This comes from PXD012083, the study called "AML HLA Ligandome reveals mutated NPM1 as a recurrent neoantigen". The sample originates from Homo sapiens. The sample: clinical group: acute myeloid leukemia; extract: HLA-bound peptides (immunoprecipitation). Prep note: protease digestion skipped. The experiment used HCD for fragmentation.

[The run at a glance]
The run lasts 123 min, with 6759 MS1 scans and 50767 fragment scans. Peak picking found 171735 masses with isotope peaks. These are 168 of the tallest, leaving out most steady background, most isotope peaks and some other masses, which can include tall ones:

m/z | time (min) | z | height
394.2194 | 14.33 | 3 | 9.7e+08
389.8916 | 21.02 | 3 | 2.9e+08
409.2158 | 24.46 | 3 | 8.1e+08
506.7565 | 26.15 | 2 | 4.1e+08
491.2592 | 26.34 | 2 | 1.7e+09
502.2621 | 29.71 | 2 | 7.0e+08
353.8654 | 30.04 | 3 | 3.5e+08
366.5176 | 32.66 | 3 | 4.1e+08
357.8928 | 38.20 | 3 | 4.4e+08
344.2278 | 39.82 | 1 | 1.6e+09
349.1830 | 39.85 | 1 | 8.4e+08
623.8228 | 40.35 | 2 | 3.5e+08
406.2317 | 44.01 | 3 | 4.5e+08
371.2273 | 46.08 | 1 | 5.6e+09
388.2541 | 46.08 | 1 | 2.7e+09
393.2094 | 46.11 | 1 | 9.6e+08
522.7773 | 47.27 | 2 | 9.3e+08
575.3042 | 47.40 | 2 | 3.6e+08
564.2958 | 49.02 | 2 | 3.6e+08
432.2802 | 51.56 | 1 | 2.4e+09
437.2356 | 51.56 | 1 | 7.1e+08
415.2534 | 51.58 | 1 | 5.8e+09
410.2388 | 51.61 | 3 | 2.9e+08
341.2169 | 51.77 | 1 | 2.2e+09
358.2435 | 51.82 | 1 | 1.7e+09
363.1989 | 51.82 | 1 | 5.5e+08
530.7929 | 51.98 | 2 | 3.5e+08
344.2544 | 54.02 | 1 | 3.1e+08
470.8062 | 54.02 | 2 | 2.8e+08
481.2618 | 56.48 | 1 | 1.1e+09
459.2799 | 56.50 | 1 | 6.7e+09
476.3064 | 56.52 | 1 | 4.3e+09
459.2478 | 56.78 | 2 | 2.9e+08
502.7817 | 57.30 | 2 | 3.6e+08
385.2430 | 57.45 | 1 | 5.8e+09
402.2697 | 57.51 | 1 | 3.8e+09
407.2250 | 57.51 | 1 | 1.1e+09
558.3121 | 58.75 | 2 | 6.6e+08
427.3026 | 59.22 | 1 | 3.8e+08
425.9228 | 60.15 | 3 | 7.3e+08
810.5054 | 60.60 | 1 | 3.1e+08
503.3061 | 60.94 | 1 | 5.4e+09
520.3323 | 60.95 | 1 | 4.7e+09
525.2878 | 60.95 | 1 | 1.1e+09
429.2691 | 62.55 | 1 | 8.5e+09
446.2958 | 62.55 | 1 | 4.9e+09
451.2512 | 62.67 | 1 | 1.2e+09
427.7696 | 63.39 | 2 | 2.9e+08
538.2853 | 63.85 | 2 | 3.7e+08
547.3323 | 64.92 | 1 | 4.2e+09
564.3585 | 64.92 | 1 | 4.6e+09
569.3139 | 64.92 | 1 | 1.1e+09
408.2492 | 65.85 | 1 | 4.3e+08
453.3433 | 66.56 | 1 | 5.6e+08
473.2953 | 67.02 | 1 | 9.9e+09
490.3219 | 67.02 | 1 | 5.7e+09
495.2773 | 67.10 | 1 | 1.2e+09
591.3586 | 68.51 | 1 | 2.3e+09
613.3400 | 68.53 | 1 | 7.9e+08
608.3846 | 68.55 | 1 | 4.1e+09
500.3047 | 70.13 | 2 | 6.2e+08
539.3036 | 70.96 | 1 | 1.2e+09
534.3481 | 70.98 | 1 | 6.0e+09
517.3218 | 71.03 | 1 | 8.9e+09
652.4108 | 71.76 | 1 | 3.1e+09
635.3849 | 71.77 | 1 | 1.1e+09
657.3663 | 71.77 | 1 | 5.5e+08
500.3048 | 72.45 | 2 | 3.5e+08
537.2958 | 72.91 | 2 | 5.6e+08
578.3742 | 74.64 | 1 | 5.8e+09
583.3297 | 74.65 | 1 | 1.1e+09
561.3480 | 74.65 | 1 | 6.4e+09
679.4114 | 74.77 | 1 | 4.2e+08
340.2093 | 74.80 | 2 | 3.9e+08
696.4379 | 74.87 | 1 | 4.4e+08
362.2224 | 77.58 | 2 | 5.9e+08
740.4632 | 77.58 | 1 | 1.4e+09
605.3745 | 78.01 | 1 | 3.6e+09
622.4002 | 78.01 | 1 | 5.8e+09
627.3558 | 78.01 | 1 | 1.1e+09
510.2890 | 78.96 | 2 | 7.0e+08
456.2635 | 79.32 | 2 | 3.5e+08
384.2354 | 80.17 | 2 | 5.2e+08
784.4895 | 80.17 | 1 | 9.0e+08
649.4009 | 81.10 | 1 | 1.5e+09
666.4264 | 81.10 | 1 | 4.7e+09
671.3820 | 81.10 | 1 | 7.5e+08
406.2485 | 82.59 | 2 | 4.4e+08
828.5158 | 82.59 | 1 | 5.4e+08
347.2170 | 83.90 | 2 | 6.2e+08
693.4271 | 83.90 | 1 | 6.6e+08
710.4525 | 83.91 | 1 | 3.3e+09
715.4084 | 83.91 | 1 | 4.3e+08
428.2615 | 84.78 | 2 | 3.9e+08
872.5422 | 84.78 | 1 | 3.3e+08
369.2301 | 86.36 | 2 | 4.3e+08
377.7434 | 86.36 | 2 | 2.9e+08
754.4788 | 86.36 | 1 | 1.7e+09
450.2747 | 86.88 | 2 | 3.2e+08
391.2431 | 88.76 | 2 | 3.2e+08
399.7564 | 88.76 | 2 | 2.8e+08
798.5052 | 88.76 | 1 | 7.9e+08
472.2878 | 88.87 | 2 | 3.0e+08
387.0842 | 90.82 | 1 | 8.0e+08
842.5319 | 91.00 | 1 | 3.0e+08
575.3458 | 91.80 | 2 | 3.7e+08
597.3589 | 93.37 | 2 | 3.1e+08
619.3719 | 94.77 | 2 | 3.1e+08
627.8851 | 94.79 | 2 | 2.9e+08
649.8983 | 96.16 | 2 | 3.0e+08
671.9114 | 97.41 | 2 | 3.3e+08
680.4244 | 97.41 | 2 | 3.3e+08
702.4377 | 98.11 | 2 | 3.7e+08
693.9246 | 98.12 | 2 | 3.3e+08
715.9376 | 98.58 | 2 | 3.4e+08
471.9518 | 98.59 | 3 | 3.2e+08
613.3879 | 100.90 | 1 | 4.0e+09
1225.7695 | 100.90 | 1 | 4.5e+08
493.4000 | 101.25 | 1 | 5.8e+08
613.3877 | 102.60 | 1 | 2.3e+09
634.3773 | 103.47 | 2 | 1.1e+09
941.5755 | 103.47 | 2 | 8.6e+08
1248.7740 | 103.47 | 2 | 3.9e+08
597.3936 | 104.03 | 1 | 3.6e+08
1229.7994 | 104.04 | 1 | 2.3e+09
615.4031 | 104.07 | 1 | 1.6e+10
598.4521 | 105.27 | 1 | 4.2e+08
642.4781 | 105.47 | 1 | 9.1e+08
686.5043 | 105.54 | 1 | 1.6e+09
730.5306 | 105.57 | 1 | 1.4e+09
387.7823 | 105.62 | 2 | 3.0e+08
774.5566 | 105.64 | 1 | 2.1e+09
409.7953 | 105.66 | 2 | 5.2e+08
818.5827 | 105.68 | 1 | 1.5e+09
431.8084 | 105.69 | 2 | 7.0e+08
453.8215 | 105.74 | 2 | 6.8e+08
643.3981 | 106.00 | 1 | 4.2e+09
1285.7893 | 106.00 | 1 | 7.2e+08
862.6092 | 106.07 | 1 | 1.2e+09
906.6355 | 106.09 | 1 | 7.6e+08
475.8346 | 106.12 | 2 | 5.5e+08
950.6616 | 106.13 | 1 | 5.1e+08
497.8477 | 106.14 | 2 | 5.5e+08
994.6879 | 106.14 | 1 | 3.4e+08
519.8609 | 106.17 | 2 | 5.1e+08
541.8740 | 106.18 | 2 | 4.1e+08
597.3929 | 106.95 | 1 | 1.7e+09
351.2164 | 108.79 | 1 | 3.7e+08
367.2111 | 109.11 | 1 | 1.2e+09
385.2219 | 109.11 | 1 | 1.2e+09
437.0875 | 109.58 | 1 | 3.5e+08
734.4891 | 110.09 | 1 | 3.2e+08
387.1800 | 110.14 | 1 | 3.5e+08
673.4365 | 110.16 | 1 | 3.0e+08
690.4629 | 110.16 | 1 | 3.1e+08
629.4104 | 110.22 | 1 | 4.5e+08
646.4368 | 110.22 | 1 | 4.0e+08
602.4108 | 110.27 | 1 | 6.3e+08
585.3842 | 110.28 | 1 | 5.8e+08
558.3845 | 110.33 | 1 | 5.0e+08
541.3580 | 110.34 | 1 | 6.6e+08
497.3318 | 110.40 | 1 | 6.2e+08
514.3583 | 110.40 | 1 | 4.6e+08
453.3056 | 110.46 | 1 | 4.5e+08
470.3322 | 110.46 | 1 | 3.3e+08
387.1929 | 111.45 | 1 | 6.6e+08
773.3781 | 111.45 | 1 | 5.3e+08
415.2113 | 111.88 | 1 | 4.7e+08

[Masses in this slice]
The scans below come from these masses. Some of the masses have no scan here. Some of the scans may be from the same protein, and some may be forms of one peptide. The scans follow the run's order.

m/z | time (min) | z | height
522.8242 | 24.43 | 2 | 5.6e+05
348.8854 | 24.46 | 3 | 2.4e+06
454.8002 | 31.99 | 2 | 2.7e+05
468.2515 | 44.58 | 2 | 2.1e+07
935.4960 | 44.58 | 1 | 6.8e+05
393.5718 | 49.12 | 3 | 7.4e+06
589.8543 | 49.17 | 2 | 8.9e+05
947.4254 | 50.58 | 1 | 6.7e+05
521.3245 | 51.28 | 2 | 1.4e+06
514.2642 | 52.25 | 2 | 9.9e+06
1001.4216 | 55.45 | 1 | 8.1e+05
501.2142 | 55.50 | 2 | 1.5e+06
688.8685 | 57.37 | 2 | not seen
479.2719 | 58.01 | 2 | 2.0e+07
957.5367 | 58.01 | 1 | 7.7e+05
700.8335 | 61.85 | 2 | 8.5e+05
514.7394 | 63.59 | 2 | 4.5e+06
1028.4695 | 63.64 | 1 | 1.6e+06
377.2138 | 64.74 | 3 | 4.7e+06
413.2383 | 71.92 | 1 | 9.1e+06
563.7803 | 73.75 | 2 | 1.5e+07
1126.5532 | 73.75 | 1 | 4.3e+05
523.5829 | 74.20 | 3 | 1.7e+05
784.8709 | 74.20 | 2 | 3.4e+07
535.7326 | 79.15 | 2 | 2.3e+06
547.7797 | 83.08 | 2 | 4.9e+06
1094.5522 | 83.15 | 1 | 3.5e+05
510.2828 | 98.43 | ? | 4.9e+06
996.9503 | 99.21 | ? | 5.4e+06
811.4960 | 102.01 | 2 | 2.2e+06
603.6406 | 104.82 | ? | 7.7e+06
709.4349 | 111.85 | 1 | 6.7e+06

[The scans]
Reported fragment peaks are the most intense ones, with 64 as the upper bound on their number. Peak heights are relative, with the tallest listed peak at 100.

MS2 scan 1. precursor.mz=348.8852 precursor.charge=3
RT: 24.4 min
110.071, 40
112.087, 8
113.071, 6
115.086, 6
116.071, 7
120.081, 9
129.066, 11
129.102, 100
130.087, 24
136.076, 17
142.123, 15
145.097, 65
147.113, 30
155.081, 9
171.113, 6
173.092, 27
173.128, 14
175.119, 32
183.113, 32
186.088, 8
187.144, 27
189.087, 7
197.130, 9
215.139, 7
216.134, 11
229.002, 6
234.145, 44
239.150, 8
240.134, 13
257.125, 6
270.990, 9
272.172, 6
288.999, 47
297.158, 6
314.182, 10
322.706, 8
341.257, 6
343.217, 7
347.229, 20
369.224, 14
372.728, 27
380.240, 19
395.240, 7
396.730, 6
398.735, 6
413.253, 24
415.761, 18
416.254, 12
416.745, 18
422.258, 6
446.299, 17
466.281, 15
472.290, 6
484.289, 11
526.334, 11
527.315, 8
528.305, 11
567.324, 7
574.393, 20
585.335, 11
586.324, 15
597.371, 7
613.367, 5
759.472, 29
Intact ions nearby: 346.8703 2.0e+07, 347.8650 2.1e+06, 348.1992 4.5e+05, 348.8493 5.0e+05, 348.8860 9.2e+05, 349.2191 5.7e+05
Labelled peaks: y1+ +K (147.113); y2+ +S (234.145); y3+ +I (347.229); y4+ +V (446.299); y5+ +K (574.393); y7+ +GQ (759.472); y7++ (380.240); y8++ +A (415.761); y9++ +T (466.281); b2+ +IT (215.139); y1-H2O+ (129.102); y1-NH3+ (130.087); y2-H2O+ (216.134); y6-NH3++ (343.217); b2-H2O+ (197.130); a2+ (187.144); internal AGQ (257.125); internal GQK (314.182); internal KVI (341.257); internal GQKV (413.253)
Shortlist: {"ITAGQKVISK": "high, 99%"}

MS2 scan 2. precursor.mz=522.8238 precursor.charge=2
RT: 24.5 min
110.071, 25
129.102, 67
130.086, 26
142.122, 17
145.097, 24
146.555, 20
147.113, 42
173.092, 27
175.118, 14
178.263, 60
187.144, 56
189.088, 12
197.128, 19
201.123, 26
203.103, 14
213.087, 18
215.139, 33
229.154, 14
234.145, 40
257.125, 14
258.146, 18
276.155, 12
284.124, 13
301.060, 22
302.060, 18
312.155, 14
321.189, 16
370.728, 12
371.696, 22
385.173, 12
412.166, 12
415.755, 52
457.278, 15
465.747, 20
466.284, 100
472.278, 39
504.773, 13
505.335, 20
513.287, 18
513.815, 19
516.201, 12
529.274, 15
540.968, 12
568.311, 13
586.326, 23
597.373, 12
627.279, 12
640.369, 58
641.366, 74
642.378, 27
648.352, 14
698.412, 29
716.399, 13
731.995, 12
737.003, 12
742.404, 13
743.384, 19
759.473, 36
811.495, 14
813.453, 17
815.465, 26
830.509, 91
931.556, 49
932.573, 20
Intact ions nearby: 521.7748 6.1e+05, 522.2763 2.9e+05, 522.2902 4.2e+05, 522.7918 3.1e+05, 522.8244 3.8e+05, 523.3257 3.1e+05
The same neutral mass as scan 1, in a different charge state and at about the same time. The peaks in common include that scan's b2+, y1+, y2+, y7+, y8++ and y9++.
Labelled peaks: y1+ +K (147.113); y2+ +S (234.145); y7+ (759.473); y8+ +A (830.509); y8++ (415.755); y9+ +T (931.556); y9++ (466.284); b2+ +IT (215.139); b7+ (698.412); b8+ +I (811.495); y1-H2O+ (129.102); y1-NH3+ (130.086); y9-H2O++ (457.278); b2-H2O+ (197.128); a2+ (187.144); precursor-H2O++ (513.815); internal AGQ (257.125)
Shortlist: {"ITAGQKVISK": "high, 99%"}

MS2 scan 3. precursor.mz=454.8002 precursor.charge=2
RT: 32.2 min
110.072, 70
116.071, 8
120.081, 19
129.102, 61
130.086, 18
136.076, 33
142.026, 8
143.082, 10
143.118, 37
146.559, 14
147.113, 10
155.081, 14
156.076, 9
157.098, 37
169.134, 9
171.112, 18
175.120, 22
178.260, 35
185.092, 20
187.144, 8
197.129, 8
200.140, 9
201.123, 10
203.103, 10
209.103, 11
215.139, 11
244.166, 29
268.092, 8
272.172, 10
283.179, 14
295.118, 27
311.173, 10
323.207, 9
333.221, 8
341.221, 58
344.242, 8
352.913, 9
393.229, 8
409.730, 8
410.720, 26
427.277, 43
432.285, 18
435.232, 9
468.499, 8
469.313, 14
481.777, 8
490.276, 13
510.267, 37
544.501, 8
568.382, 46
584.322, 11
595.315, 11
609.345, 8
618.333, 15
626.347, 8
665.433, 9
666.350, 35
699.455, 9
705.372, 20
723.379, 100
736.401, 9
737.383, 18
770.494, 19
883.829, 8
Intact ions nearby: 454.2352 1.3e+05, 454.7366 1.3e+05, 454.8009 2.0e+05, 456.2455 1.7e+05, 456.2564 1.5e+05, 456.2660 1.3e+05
Labelled peaks: y1+ +K (147.113); y2+ +P (244.166); y3+ +P (341.221); b2+ +GL (171.112); b5+ +AKV (469.313); b6+ +V (568.382); b7+ +P (665.433); b7++ (333.221); y1-H2O+ (129.102); y1-NH3+ (130.086); y3-H2O+ (323.207); a2+ (143.118)
Shortlist: {"GLAKVVPPK": "medium, 75%", "KVIQVPPK": "very low, 5%"}
Another sequence also explains some of the peaks.

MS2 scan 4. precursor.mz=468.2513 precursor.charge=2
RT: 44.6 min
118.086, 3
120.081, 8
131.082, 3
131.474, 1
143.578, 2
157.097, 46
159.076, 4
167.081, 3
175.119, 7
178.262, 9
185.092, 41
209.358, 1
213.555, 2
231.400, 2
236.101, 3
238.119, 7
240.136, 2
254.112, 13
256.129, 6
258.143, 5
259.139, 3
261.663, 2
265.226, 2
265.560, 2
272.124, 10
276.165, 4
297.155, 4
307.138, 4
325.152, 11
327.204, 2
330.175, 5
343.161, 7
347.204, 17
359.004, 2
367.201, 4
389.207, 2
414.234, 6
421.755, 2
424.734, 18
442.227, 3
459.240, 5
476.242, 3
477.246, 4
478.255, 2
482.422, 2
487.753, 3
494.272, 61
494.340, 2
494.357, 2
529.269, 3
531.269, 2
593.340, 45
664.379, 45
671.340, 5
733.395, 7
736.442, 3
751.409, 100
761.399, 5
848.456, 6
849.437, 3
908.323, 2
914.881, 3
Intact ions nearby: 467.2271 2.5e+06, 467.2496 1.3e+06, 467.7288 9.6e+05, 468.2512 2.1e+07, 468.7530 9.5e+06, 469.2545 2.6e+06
Labelled peaks: y1+ +R (175.119); y2+ +T (276.165); y3+ +A (347.204); y4+ +F (494.272); y5+ +V (593.340); y6+ +A (664.379); y7+ +S (751.409); y8+ +P (848.456); y8++ (424.734); b2+ +SP (185.092); b3+ +S (272.124); b4+ +A (343.161); b5+ +V (442.227); y2-NH3+ (259.139); y3-NH3+ (330.175); y4-NH3+ (477.246); y7-H2O+ (733.395); y7-H2O++ (367.201); b2-H2O+ (167.081); b3-H2O+ (254.112); b4-H2O+ (325.152); a2+ (157.097); a5+ (414.234); precursor-H2O++ (459.240); internal SA-CO (131.082); internal SA (159.076); internal PSA-H2O (238.119); internal SAV-H2O (240.136); internal PSA (256.129); internal SAV (258.143); immonium F (120.081)
Shortlist: {"SPSAVFATR": "high, 99%"}

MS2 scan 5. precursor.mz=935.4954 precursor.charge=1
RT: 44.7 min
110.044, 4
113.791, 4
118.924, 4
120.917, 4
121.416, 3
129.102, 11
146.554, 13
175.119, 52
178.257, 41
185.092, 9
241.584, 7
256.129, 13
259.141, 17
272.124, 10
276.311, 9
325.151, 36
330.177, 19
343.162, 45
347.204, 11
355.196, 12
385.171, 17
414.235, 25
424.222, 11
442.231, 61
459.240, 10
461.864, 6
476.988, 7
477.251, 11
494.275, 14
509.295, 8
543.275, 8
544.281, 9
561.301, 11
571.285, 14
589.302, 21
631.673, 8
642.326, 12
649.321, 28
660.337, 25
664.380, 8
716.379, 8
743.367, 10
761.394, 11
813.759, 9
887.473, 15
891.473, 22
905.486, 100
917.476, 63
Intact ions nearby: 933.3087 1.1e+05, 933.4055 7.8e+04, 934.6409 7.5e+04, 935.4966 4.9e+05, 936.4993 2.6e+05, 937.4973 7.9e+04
Same neutral mass as scan 4, at another charge and at about the same time. The peaks in common include scan 4's b2+, b3+, b4+, b5+, y1+, y3+, y4+ and y6+.
Labelled peaks: y1+ +R (175.119); y3+ +AT (347.204); y4+ +F (494.275); y6+ +AV (664.380); b2+ +SP (185.092); b3+ +S (272.124); b4+ +A (343.162); b5+ +V (442.231); b6+ +F (589.302); b7+ +A (660.337); b8+ +T (761.394); y4-NH3+ (477.251); b4-H2O+ (325.151); b5-H2O+ (424.222); b6-H2O+ (571.285); b7-H2O+ (642.326); b8-H2O+ (743.367); a5+ (414.235); a6+ (561.301); precursor-H2O+ (917.476); internal PSA (256.129); internal PSAV (355.196)
Shortlist: {"SPSAVFATR": "high, 99%"}

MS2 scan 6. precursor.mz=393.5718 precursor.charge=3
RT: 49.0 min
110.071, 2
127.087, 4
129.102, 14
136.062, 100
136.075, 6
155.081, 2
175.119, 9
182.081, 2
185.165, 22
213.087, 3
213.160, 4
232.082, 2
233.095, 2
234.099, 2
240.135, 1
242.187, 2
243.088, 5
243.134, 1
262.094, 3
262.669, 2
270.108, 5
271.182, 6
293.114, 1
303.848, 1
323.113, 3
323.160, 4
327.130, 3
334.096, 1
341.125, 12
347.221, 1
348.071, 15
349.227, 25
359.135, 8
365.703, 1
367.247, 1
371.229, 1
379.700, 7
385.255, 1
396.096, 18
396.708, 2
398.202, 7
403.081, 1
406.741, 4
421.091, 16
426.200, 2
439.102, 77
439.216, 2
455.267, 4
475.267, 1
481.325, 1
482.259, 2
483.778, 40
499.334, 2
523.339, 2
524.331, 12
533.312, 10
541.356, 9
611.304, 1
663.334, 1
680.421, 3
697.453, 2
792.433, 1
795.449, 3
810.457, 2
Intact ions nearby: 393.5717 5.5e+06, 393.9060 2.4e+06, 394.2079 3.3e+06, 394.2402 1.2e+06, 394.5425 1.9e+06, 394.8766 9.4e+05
Labelled peaks: y1+ +R (175.119); y4+ +PLR (541.356); y4++ (271.182); y6+ +GV (697.453); y6++ (349.227); y7++ +D (406.741); y8++ +P (455.267); y8+++ (303.848); y9++ +G (483.778); y10++ +V (533.312); b2+ +LV (213.160); b5+ +GPD (482.259); y4-NH3+ (524.331); y4-NH3++ (262.669); y6-NH3+ (680.421); y7-NH3+ (795.449); y9-NH3++ (475.267); a2+ (185.165); a3+ (242.187); internal GPD (270.108); internal GPDG (327.130); internal PLR (367.247)
Shortlist: {"LVGPDGVPLRR": "high, 99%"}

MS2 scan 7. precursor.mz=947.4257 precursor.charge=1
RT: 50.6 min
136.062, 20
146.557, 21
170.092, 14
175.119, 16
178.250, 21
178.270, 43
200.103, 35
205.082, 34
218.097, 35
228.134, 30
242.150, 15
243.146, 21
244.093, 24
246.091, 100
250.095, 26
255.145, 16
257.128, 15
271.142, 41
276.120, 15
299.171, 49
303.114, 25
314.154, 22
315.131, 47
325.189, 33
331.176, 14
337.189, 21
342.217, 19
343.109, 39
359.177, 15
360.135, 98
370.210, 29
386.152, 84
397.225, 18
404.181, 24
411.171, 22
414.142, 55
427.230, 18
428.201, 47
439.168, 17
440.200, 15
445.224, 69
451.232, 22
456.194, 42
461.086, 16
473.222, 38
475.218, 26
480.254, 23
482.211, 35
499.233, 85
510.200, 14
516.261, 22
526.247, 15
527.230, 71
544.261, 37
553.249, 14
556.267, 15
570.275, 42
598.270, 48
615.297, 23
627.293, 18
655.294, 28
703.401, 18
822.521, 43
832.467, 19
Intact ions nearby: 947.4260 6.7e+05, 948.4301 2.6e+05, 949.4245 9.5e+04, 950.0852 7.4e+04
Labelled peaks: y2+ +DA (205.082); y3+ +A (276.120); y5+ +AG (404.181); y6+ +A (475.218); b2+ +NM (246.091); b3+ +G (303.114); b4+ +G (360.135); b5+ +L (473.222); b6+ +A (544.261); b7+ +A (615.297); y4-H2O+ (315.131); b5-NH3+ (456.194); b6-H2O+ (526.247); b6-NH3+ (527.230); b7-NH3+ (598.270); b8-NH3+ (655.294); a2+ (218.097); a5+ (445.224); a6+ (516.261); internal AAG (200.103); internal GGL (228.134); internal GLA (242.150); internal GAD (244.093); internal AAGA (271.142); internal GGLA (299.171); internal MGGL (359.177)
Shortlist: {"NMGGLAAGADA": "high, 99%"}

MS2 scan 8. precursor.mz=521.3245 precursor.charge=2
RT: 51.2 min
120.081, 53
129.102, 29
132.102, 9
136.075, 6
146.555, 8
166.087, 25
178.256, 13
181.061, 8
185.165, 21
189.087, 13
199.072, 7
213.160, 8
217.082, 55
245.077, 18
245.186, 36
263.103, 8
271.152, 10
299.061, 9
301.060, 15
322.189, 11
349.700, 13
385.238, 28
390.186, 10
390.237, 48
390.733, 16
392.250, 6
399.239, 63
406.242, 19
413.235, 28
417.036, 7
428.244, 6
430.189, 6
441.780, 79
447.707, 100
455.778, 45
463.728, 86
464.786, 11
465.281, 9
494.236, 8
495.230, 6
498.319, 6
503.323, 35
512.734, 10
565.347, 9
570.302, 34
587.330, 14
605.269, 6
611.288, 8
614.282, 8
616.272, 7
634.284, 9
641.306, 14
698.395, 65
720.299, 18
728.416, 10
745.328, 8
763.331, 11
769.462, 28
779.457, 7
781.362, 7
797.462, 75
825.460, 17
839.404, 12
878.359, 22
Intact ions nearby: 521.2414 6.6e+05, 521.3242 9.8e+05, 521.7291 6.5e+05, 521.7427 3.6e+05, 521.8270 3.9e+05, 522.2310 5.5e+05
Labelled peaks: y1+ +L (132.102); y2+ +I (245.186); b2+ +NR (271.152); b5+ +LGE (570.302); b6+ +K (698.395); b6++ (349.700); b7+ +V (797.462); b7++ (399.239); b8++ +I (455.778); b7-H2O+ (779.457)
Shortlist: {"NRLGEKVIL": "high, 98%"}

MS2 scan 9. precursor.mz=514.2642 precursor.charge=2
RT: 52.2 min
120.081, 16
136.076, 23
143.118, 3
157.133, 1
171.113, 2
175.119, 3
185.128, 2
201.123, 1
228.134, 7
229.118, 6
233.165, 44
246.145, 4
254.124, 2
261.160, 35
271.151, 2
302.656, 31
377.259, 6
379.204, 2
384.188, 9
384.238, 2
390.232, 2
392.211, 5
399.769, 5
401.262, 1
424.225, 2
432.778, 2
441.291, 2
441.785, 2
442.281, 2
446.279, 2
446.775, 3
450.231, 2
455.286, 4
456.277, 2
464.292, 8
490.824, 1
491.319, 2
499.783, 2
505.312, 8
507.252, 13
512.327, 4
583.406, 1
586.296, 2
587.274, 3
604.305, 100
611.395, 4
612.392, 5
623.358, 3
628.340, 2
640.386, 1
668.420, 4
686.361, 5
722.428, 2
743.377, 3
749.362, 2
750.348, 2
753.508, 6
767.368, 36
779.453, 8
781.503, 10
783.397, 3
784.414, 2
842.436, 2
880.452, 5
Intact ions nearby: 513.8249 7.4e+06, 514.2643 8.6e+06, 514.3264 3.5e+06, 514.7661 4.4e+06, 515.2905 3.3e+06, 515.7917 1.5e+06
Labelled peaks: y1+ +R (175.119); y4+ +SST (450.231); y5+ +G (507.252); y6+ +P (604.305); y6++ (302.656); y7+ +Y (767.368); y7++ (384.188); y8+ +L (880.452); b2+ +FL (261.160); b3+ +Y (424.225); y6-H2O+ (586.296); y6-NH3+ (587.274); y7-H2O+ (749.362); y7-NH3+ (750.348); a2+ (233.165); immonium F (120.081); immonium Y (136.076)
Shortlist: {"FLYPGSSTR": "high, 99%"}

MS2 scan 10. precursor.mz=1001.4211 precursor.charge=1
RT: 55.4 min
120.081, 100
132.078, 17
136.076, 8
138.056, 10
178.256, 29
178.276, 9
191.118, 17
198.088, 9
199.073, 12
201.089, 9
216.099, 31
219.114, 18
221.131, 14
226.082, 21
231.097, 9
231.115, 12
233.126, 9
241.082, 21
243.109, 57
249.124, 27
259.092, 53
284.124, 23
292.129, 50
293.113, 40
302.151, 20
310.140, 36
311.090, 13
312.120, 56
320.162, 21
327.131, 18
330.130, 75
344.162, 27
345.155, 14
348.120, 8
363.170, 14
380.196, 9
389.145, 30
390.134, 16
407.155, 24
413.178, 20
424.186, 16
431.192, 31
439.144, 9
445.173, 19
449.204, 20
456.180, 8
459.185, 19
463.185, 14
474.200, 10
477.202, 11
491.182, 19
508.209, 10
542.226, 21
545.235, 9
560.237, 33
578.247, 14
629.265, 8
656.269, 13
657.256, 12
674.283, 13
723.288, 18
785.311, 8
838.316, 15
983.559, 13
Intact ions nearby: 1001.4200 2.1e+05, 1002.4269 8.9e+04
Labelled peaks: y2+ +QY (310.140); y3+ +N (424.186); b2+ +EE (259.092); b3+ +A (330.130); b4+ +F (477.202); b5+ +T (578.247); y2-H2O+ (292.129); y4-NH3+ (508.209); b4-H2O+ (459.185); b5-H2O+ (560.237); b6-H2O+ (674.283); a2+ (231.097); a4+ (449.204); internal AFT-H2O (302.151); internal AFT (320.162); internal FTN-H2O (345.155); internal FTN (363.170); immonium F (120.081); immonium Y (136.076)
Shortlist: {"EEAFTNQY": "high, 99%"}

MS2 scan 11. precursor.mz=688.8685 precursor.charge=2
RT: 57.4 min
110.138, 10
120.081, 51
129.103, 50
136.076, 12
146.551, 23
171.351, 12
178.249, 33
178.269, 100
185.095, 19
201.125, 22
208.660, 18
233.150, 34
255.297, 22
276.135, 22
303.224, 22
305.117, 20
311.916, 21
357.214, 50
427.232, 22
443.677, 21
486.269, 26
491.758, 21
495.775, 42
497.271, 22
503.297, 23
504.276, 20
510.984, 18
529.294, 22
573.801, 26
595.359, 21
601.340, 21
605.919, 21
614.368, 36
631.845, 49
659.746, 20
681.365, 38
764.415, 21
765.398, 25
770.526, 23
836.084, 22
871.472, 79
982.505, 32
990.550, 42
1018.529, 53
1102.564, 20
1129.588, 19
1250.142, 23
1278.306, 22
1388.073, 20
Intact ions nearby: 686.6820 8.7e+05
Labelled peaks: no assignments
Shortlist: no reliable match

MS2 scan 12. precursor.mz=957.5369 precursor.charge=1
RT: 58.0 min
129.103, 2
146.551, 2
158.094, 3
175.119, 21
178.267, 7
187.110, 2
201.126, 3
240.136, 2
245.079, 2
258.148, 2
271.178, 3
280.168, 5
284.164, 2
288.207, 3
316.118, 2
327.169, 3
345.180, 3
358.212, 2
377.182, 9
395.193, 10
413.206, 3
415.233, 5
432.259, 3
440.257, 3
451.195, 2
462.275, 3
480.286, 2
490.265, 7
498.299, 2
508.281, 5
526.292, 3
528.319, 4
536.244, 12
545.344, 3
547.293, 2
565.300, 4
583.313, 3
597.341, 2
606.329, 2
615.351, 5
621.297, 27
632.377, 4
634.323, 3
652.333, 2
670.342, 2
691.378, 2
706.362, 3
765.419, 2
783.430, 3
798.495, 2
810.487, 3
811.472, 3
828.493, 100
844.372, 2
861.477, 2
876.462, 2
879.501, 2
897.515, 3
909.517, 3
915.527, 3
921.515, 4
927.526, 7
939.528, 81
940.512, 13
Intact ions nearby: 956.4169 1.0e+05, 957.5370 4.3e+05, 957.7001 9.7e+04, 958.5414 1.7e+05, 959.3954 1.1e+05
Labelled peaks: y1+ +R (175.119); y2+ +L (288.207); y4+ +GS (432.259); y5+ +L (545.344); y6+ +S (632.377); y8+ +PV (828.493); b4+ (413.206); b5+ +L (526.292); b6+ +G (583.313); b7+ +S (670.342); b8+ +L (783.430); y4-NH3+ (415.233); y5-NH3+ (528.319); y6-NH3+ (615.351); y8-H2O+ (810.487); y8-NH3+ (811.472); b4-H2O+ (395.193); b5-H2O+ (508.281); b6-H2O+ (565.300); b7-H2O+ (652.333); b8-H2O+ (765.419); a5+ (498.299); precursor-H2O+ (939.528); precursor-NH3+ (940.512); internal VS (187.110); internal SL (201.126); internal SLG-H2O (240.136); internal SLG (258.148); internal PVS (284.164); internal SLGS (345.180)
Shortlist: {"EPVSLGSLR": "high, 99%"}

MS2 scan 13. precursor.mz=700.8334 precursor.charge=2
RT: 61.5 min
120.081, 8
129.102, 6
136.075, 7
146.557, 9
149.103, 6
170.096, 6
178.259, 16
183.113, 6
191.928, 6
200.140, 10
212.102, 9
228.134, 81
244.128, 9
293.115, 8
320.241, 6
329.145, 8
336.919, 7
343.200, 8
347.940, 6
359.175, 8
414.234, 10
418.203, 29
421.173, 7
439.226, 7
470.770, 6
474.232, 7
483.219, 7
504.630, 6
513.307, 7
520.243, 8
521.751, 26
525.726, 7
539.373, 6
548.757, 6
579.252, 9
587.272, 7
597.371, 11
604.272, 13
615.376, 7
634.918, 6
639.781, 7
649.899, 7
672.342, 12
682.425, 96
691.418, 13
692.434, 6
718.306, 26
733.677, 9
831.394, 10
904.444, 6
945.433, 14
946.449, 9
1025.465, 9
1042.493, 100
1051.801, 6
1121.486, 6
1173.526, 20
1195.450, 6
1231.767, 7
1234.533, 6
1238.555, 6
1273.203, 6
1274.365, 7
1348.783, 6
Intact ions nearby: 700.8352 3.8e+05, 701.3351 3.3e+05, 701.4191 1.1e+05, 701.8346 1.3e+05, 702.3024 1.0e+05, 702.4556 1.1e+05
Labelled peaks: no assignments
Shortlist: unassigned

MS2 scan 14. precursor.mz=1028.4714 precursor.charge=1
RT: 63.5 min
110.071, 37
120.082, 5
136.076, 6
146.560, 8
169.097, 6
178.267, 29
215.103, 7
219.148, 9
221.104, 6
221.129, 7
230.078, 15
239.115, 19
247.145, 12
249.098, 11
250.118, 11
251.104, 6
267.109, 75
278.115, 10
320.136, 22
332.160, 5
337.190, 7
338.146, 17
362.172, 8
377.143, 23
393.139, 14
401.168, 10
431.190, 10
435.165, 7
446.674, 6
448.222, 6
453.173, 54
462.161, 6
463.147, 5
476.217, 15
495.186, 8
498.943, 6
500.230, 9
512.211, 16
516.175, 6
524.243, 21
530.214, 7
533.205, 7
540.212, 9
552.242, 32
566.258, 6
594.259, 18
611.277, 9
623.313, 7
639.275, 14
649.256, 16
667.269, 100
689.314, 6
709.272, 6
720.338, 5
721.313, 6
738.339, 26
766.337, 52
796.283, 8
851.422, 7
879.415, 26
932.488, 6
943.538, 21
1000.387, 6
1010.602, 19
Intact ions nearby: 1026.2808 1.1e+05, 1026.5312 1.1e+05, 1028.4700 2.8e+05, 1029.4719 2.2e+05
Labelled peaks: b2+ +HE (267.109); b3+ +A (338.146); b4+ +D (453.173); b5+ +V (552.242); b6+ +D (667.269); b7+ +V (766.337); b8+ +L (879.415); b4-H2O+ (435.165); b6-H2O+ (649.256); a2+ (239.115); a5+ (524.243); a6+ (639.275); a7+ (738.339); a8+ (851.422); internal DV (215.103); internal ADVD (401.168); immonium H (110.071)
Shortlist: {"HEADVDVLM": "high, 99%"}

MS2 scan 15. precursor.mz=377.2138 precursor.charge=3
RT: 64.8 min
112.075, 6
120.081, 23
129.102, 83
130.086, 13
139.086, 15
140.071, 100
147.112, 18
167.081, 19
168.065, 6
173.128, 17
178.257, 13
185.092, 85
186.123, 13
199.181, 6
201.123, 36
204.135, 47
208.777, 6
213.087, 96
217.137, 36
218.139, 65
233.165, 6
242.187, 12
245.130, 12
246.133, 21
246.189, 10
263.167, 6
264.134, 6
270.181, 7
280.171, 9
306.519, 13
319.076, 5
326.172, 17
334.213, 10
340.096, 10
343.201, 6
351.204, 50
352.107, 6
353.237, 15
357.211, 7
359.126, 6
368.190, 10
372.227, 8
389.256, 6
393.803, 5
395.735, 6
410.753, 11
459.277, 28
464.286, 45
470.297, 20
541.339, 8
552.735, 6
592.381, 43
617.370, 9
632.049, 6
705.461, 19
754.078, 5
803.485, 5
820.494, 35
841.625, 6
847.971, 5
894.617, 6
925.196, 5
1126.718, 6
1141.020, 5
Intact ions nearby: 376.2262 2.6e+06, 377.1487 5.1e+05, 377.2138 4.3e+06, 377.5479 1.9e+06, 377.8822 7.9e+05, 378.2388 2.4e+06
Labelled peaks: y1+ +K (147.112); y2+ +G (204.135); y3+ +F (351.204); y4+ +L (464.286); y5+ +K (592.381); y6+ +L (705.461); y6++ (353.237); y1-H2O+ (129.102); y1-NH3+ (130.086); y2-H2O+ (186.123); internal KLF (389.256); immonium F (120.081)
Shortlist: {"SSSYLKLFGK": "high, 99%"}

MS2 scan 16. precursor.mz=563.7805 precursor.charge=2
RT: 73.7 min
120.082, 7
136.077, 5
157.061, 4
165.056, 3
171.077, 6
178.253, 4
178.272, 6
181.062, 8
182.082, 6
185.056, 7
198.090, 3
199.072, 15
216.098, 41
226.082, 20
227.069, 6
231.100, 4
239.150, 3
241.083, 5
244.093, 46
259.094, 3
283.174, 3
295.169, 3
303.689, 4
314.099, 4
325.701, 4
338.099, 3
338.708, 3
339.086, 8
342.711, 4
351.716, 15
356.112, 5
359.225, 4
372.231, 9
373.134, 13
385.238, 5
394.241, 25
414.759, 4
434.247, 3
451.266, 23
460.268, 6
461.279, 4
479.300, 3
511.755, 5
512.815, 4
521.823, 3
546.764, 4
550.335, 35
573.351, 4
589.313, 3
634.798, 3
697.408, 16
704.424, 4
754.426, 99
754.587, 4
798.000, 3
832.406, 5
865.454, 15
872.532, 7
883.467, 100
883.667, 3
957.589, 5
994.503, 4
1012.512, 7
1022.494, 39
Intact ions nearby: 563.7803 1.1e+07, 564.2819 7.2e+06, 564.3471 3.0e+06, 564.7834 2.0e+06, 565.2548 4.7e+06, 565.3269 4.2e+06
Labelled peaks: y1+ +Y (182.082); y2+ +L (295.169); y3+ +R (451.266); y4+ +V (550.335); y5+ +F (697.408); y6+ +G (754.426); y7+ +E (883.467); y8+ +E (1012.512); b2+ +NE (244.093); b3+ +E (373.134); b7+ (832.406); y3-NH3+ (434.247); y7-H2O+ (865.454); y8-H2O+ (994.503); b2-H2O+ (226.082); b2-NH3+ (227.069); b3-NH3+ (356.112); a2+ (216.098); internal EE-CO (231.100); internal EE-H2O (241.083); internal EE (259.094); internal GFVR (460.268); immonium F (120.082); immonium Y (136.077)
Shortlist: {"NEEGFVRLY": "high, 99%"}

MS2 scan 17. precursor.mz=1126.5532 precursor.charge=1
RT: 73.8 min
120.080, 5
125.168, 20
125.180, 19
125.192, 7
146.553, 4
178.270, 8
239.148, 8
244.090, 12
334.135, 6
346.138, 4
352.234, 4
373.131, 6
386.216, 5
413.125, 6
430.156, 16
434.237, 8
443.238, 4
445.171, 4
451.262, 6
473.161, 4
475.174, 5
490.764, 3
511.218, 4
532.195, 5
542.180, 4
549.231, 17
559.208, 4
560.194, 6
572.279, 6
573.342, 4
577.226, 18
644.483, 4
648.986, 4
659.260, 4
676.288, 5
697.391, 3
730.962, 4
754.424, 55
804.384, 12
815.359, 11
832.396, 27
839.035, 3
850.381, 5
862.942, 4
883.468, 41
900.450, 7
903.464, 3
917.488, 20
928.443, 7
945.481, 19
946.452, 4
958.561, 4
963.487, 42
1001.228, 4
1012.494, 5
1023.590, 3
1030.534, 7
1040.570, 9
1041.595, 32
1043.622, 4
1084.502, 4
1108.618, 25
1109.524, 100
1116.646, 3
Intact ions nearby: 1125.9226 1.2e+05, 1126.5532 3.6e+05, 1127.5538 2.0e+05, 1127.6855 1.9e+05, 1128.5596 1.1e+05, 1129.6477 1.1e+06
The same neutral mass as scan 16, in a different charge state and at about the same time. The peaks in common include that scan's b2+, b3+, b7+, y3+, y6+, y7+ and y8+.
Labelled peaks: y3+ +RLY (451.262); y5+ +FV (697.391); y6+ +G (754.424); y7+ +E (883.468); y8+ +E (1012.494); b2+ +NE (244.090); b3+ +E (373.131); b4+ +G (430.156); b5+ +F (577.226); b6+ +V (676.288); b7+ +R (832.396); b8+ +L (945.481); b4-NH3+ (413.125); b5-H2O+ (559.208); b5-NH3+ (560.194); b6-NH3+ (659.260); b7-NH3+ (815.359); b8-NH3+ (928.443); a5+ (549.231); precursor-NH3+ (1109.524); internal EGF (334.135); immonium F (120.080)
Shortlist: {"NEEGFVRLY": "high, 99%"}

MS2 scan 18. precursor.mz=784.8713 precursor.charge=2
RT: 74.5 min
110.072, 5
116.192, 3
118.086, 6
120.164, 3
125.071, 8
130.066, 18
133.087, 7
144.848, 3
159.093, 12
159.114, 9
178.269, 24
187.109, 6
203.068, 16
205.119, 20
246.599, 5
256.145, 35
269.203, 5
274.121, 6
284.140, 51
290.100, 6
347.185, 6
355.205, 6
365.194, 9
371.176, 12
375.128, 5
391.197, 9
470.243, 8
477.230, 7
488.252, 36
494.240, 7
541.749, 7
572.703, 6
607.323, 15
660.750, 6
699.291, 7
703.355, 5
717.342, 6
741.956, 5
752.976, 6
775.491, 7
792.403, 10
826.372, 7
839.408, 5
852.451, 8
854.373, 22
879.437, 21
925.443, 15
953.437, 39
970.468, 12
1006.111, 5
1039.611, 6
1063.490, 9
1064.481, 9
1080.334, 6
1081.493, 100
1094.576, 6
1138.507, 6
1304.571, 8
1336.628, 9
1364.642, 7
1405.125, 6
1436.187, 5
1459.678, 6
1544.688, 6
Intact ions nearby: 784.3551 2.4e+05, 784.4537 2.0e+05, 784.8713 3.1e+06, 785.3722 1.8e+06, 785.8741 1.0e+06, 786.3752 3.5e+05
Labelled peaks: y1+ +V (118.086); y2+ +S (205.119); y3+ +W (391.197); y4+ +P (488.252); y7+ +HVQ (852.451); y9+ +LE (1094.576); b2+ +SD (203.068); b3+ +S (290.100); b8+ (854.373); b9+ +V (953.437); b9++ (477.230); b10+ +Q (1081.493); b12+ +PW (1364.642); y2-H2O+ (187.109); y4-H2O+ (470.243); b7-H2O+ (699.291); b10-H2O+ (1063.490); b10-NH3+ (1064.481); b13-H2O++ (717.342); a8+ (826.372); a9+ (925.443); a12+ (1336.628); internal PW-CO (256.145); internal WS (274.121); internal PW (284.140); internal HVQ (365.194); internal PWS (371.176); internal EHVQ (494.240); immonium H (110.072); immonium W (159.093)
Shortlist: {"SDSGQLEHVQPWSV": "high, 99%"}

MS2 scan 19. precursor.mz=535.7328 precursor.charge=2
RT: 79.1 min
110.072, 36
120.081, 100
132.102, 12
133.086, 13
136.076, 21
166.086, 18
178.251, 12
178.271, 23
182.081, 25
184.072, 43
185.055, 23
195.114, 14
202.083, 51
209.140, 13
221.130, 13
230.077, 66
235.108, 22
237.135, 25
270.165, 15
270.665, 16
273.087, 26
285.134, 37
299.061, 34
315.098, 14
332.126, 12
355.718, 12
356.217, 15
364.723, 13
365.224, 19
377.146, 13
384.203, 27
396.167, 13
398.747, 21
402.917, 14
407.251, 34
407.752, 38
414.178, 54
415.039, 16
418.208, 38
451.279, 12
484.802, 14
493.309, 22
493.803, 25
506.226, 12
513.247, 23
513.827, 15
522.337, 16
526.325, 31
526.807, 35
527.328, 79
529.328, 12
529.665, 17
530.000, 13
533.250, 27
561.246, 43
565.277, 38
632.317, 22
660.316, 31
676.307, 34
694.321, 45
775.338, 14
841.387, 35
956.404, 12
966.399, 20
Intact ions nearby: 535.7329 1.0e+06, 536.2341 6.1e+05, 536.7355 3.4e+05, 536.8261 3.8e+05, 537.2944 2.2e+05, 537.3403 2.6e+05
Labelled peaks: y1+ +Y (182.081); y3+ +HV (418.208); y4+ +F (565.277); y5+ +E (694.321); y6+ +F (841.387); b2+ +ND (230.077); b3+ +F (377.146); y5-H2O+ (676.307); a2+ (202.083); internal FHV (384.203); internal EFH-H2O (396.167); internal EFH (414.178); internal EFHV (513.247); internal FEFH (561.246); immonium H (110.072); immonium F (120.081); immonium Y (136.076)
Shortlist: {"NDFEFHVY": "high, 99%"}

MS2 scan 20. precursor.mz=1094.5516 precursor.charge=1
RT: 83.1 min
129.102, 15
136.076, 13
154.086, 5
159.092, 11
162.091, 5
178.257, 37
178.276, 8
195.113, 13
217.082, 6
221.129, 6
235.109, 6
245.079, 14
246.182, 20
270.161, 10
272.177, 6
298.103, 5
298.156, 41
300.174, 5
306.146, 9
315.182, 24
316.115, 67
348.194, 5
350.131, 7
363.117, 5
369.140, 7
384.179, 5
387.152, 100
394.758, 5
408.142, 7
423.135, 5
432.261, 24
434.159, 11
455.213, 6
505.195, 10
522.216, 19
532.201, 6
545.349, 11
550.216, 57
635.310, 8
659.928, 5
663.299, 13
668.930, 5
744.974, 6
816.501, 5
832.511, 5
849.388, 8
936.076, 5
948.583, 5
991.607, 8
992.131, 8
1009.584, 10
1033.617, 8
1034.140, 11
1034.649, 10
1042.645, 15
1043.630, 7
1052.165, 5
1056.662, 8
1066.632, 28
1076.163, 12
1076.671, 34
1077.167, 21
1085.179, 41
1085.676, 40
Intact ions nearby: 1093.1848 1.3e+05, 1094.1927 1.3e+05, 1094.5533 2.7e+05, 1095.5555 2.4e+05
Labelled peaks: y2+ +KV (246.182); y3+ +W (432.261); y4+ +I (545.349); b2+ +DE (245.079); b3+ +A (316.115); b4+ +A (387.152); b5+ +Y (550.216); b6+ +I (663.299); b7+ +W (849.388); b4-H2O+ (369.140); b5-H2O+ (532.201); a2+ (217.082); a6+ (635.310); internal AAY (306.146); internal AYI (348.194); immonium Y (136.076); immonium W (159.092)
Shortlist: {"DEAAYIWKV": "high, 99%"}

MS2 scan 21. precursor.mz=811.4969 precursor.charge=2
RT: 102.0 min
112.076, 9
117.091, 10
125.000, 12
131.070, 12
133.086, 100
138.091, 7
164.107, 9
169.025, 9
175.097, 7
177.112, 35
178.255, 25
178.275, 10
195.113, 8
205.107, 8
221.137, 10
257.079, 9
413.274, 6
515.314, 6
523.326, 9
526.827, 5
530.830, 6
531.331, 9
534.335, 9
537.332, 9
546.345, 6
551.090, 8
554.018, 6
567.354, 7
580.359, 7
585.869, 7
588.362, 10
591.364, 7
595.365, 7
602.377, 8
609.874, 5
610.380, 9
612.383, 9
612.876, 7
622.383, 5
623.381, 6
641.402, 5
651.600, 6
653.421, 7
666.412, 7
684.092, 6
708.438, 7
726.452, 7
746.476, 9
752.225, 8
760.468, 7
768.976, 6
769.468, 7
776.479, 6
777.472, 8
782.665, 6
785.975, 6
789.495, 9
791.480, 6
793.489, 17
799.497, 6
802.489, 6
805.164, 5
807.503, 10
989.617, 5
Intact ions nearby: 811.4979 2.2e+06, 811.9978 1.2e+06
Labelled peaks: no assignments
Shortlist: no confident match

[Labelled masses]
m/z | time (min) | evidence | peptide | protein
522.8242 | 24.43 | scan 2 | ITAGQKVISK | KDM4A
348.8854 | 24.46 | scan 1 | ITAGQKVISK | KDM4A
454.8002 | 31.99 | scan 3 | GLAKVVPPK (uncertain) | KDM4A, if the peptide is right
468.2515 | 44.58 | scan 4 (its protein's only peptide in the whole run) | SPSAVFATR | SELENON (rests on one peptide)
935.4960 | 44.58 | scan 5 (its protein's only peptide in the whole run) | SPSAVFATR | SELENON (rests on one peptide)
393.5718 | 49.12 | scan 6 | LVGPDGVPLRR | GPX1
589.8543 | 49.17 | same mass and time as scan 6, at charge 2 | LVGPDGVPLRR | GPX1
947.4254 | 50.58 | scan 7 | NMGGLAAGADA | PFKP
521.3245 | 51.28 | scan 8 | NRLGEKVIL | GTF2IRD1
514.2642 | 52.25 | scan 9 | FLYPGSSTR | DTL
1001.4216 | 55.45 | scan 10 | EEAFTNQY | SETD5
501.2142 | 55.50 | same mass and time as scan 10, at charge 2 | EEAFTNQY | SETD5
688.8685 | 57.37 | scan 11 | unlabelled | -
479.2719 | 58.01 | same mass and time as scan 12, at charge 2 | EPVSLGSLR | GPX1
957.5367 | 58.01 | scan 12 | EPVSLGSLR | GPX1
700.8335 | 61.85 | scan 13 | unlabelled | -
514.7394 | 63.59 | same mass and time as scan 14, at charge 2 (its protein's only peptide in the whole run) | HEADVDVLM | FAM199X (rests on one peptide)
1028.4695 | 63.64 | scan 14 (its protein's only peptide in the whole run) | HEADVDVLM | FAM199X (rests on one peptide)
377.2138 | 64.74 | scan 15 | SSSYLKLFGK | BLTP1
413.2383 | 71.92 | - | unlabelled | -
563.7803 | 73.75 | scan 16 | NEEGFVRLY | DTL
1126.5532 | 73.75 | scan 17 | NEEGFVRLY | DTL
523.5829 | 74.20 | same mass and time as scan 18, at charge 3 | SDSGQLEHVQPWSV | PFKP
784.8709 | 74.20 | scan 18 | SDSGQLEHVQPWSV | PFKP
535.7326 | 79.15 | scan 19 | NDFEFHVY | BLTP1
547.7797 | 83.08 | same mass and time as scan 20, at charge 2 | DEAAYIWKV | DTL
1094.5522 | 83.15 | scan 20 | DEAAYIWKV | DTL
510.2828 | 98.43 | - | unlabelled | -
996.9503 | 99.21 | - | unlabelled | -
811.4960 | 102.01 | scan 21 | unlabelled | -
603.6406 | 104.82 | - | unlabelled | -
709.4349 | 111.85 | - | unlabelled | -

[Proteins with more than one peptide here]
- Scans 6 and 12: 2 peptides of Glutathione peroxidase 1 (GPX1, P07203). These scans cover residues 28-36 and 168-178 of its 203 residues.
- Scans 7 and 18: 2 peptides of ATP-dependent 6-phosphofructokinase, platelet type (PFKP, Q01813). These scans cover residues 592-602 and 771-784 of its 784 residues.
- Scans 9, 16, 17 and 20: 3 peptides of Denticleless protein homolog (DTL, Q9NZJ0). These scans cover residues 71-79, 262-270 and 338-346 of its 730 residues.
- Scans 15 and 19: 2 peptides of Bridge-like lipid transfer protein family member 1 (BLTP1, Q2LD37). These scans cover residues 132-139 and 3199-3208 of its 5005 residues.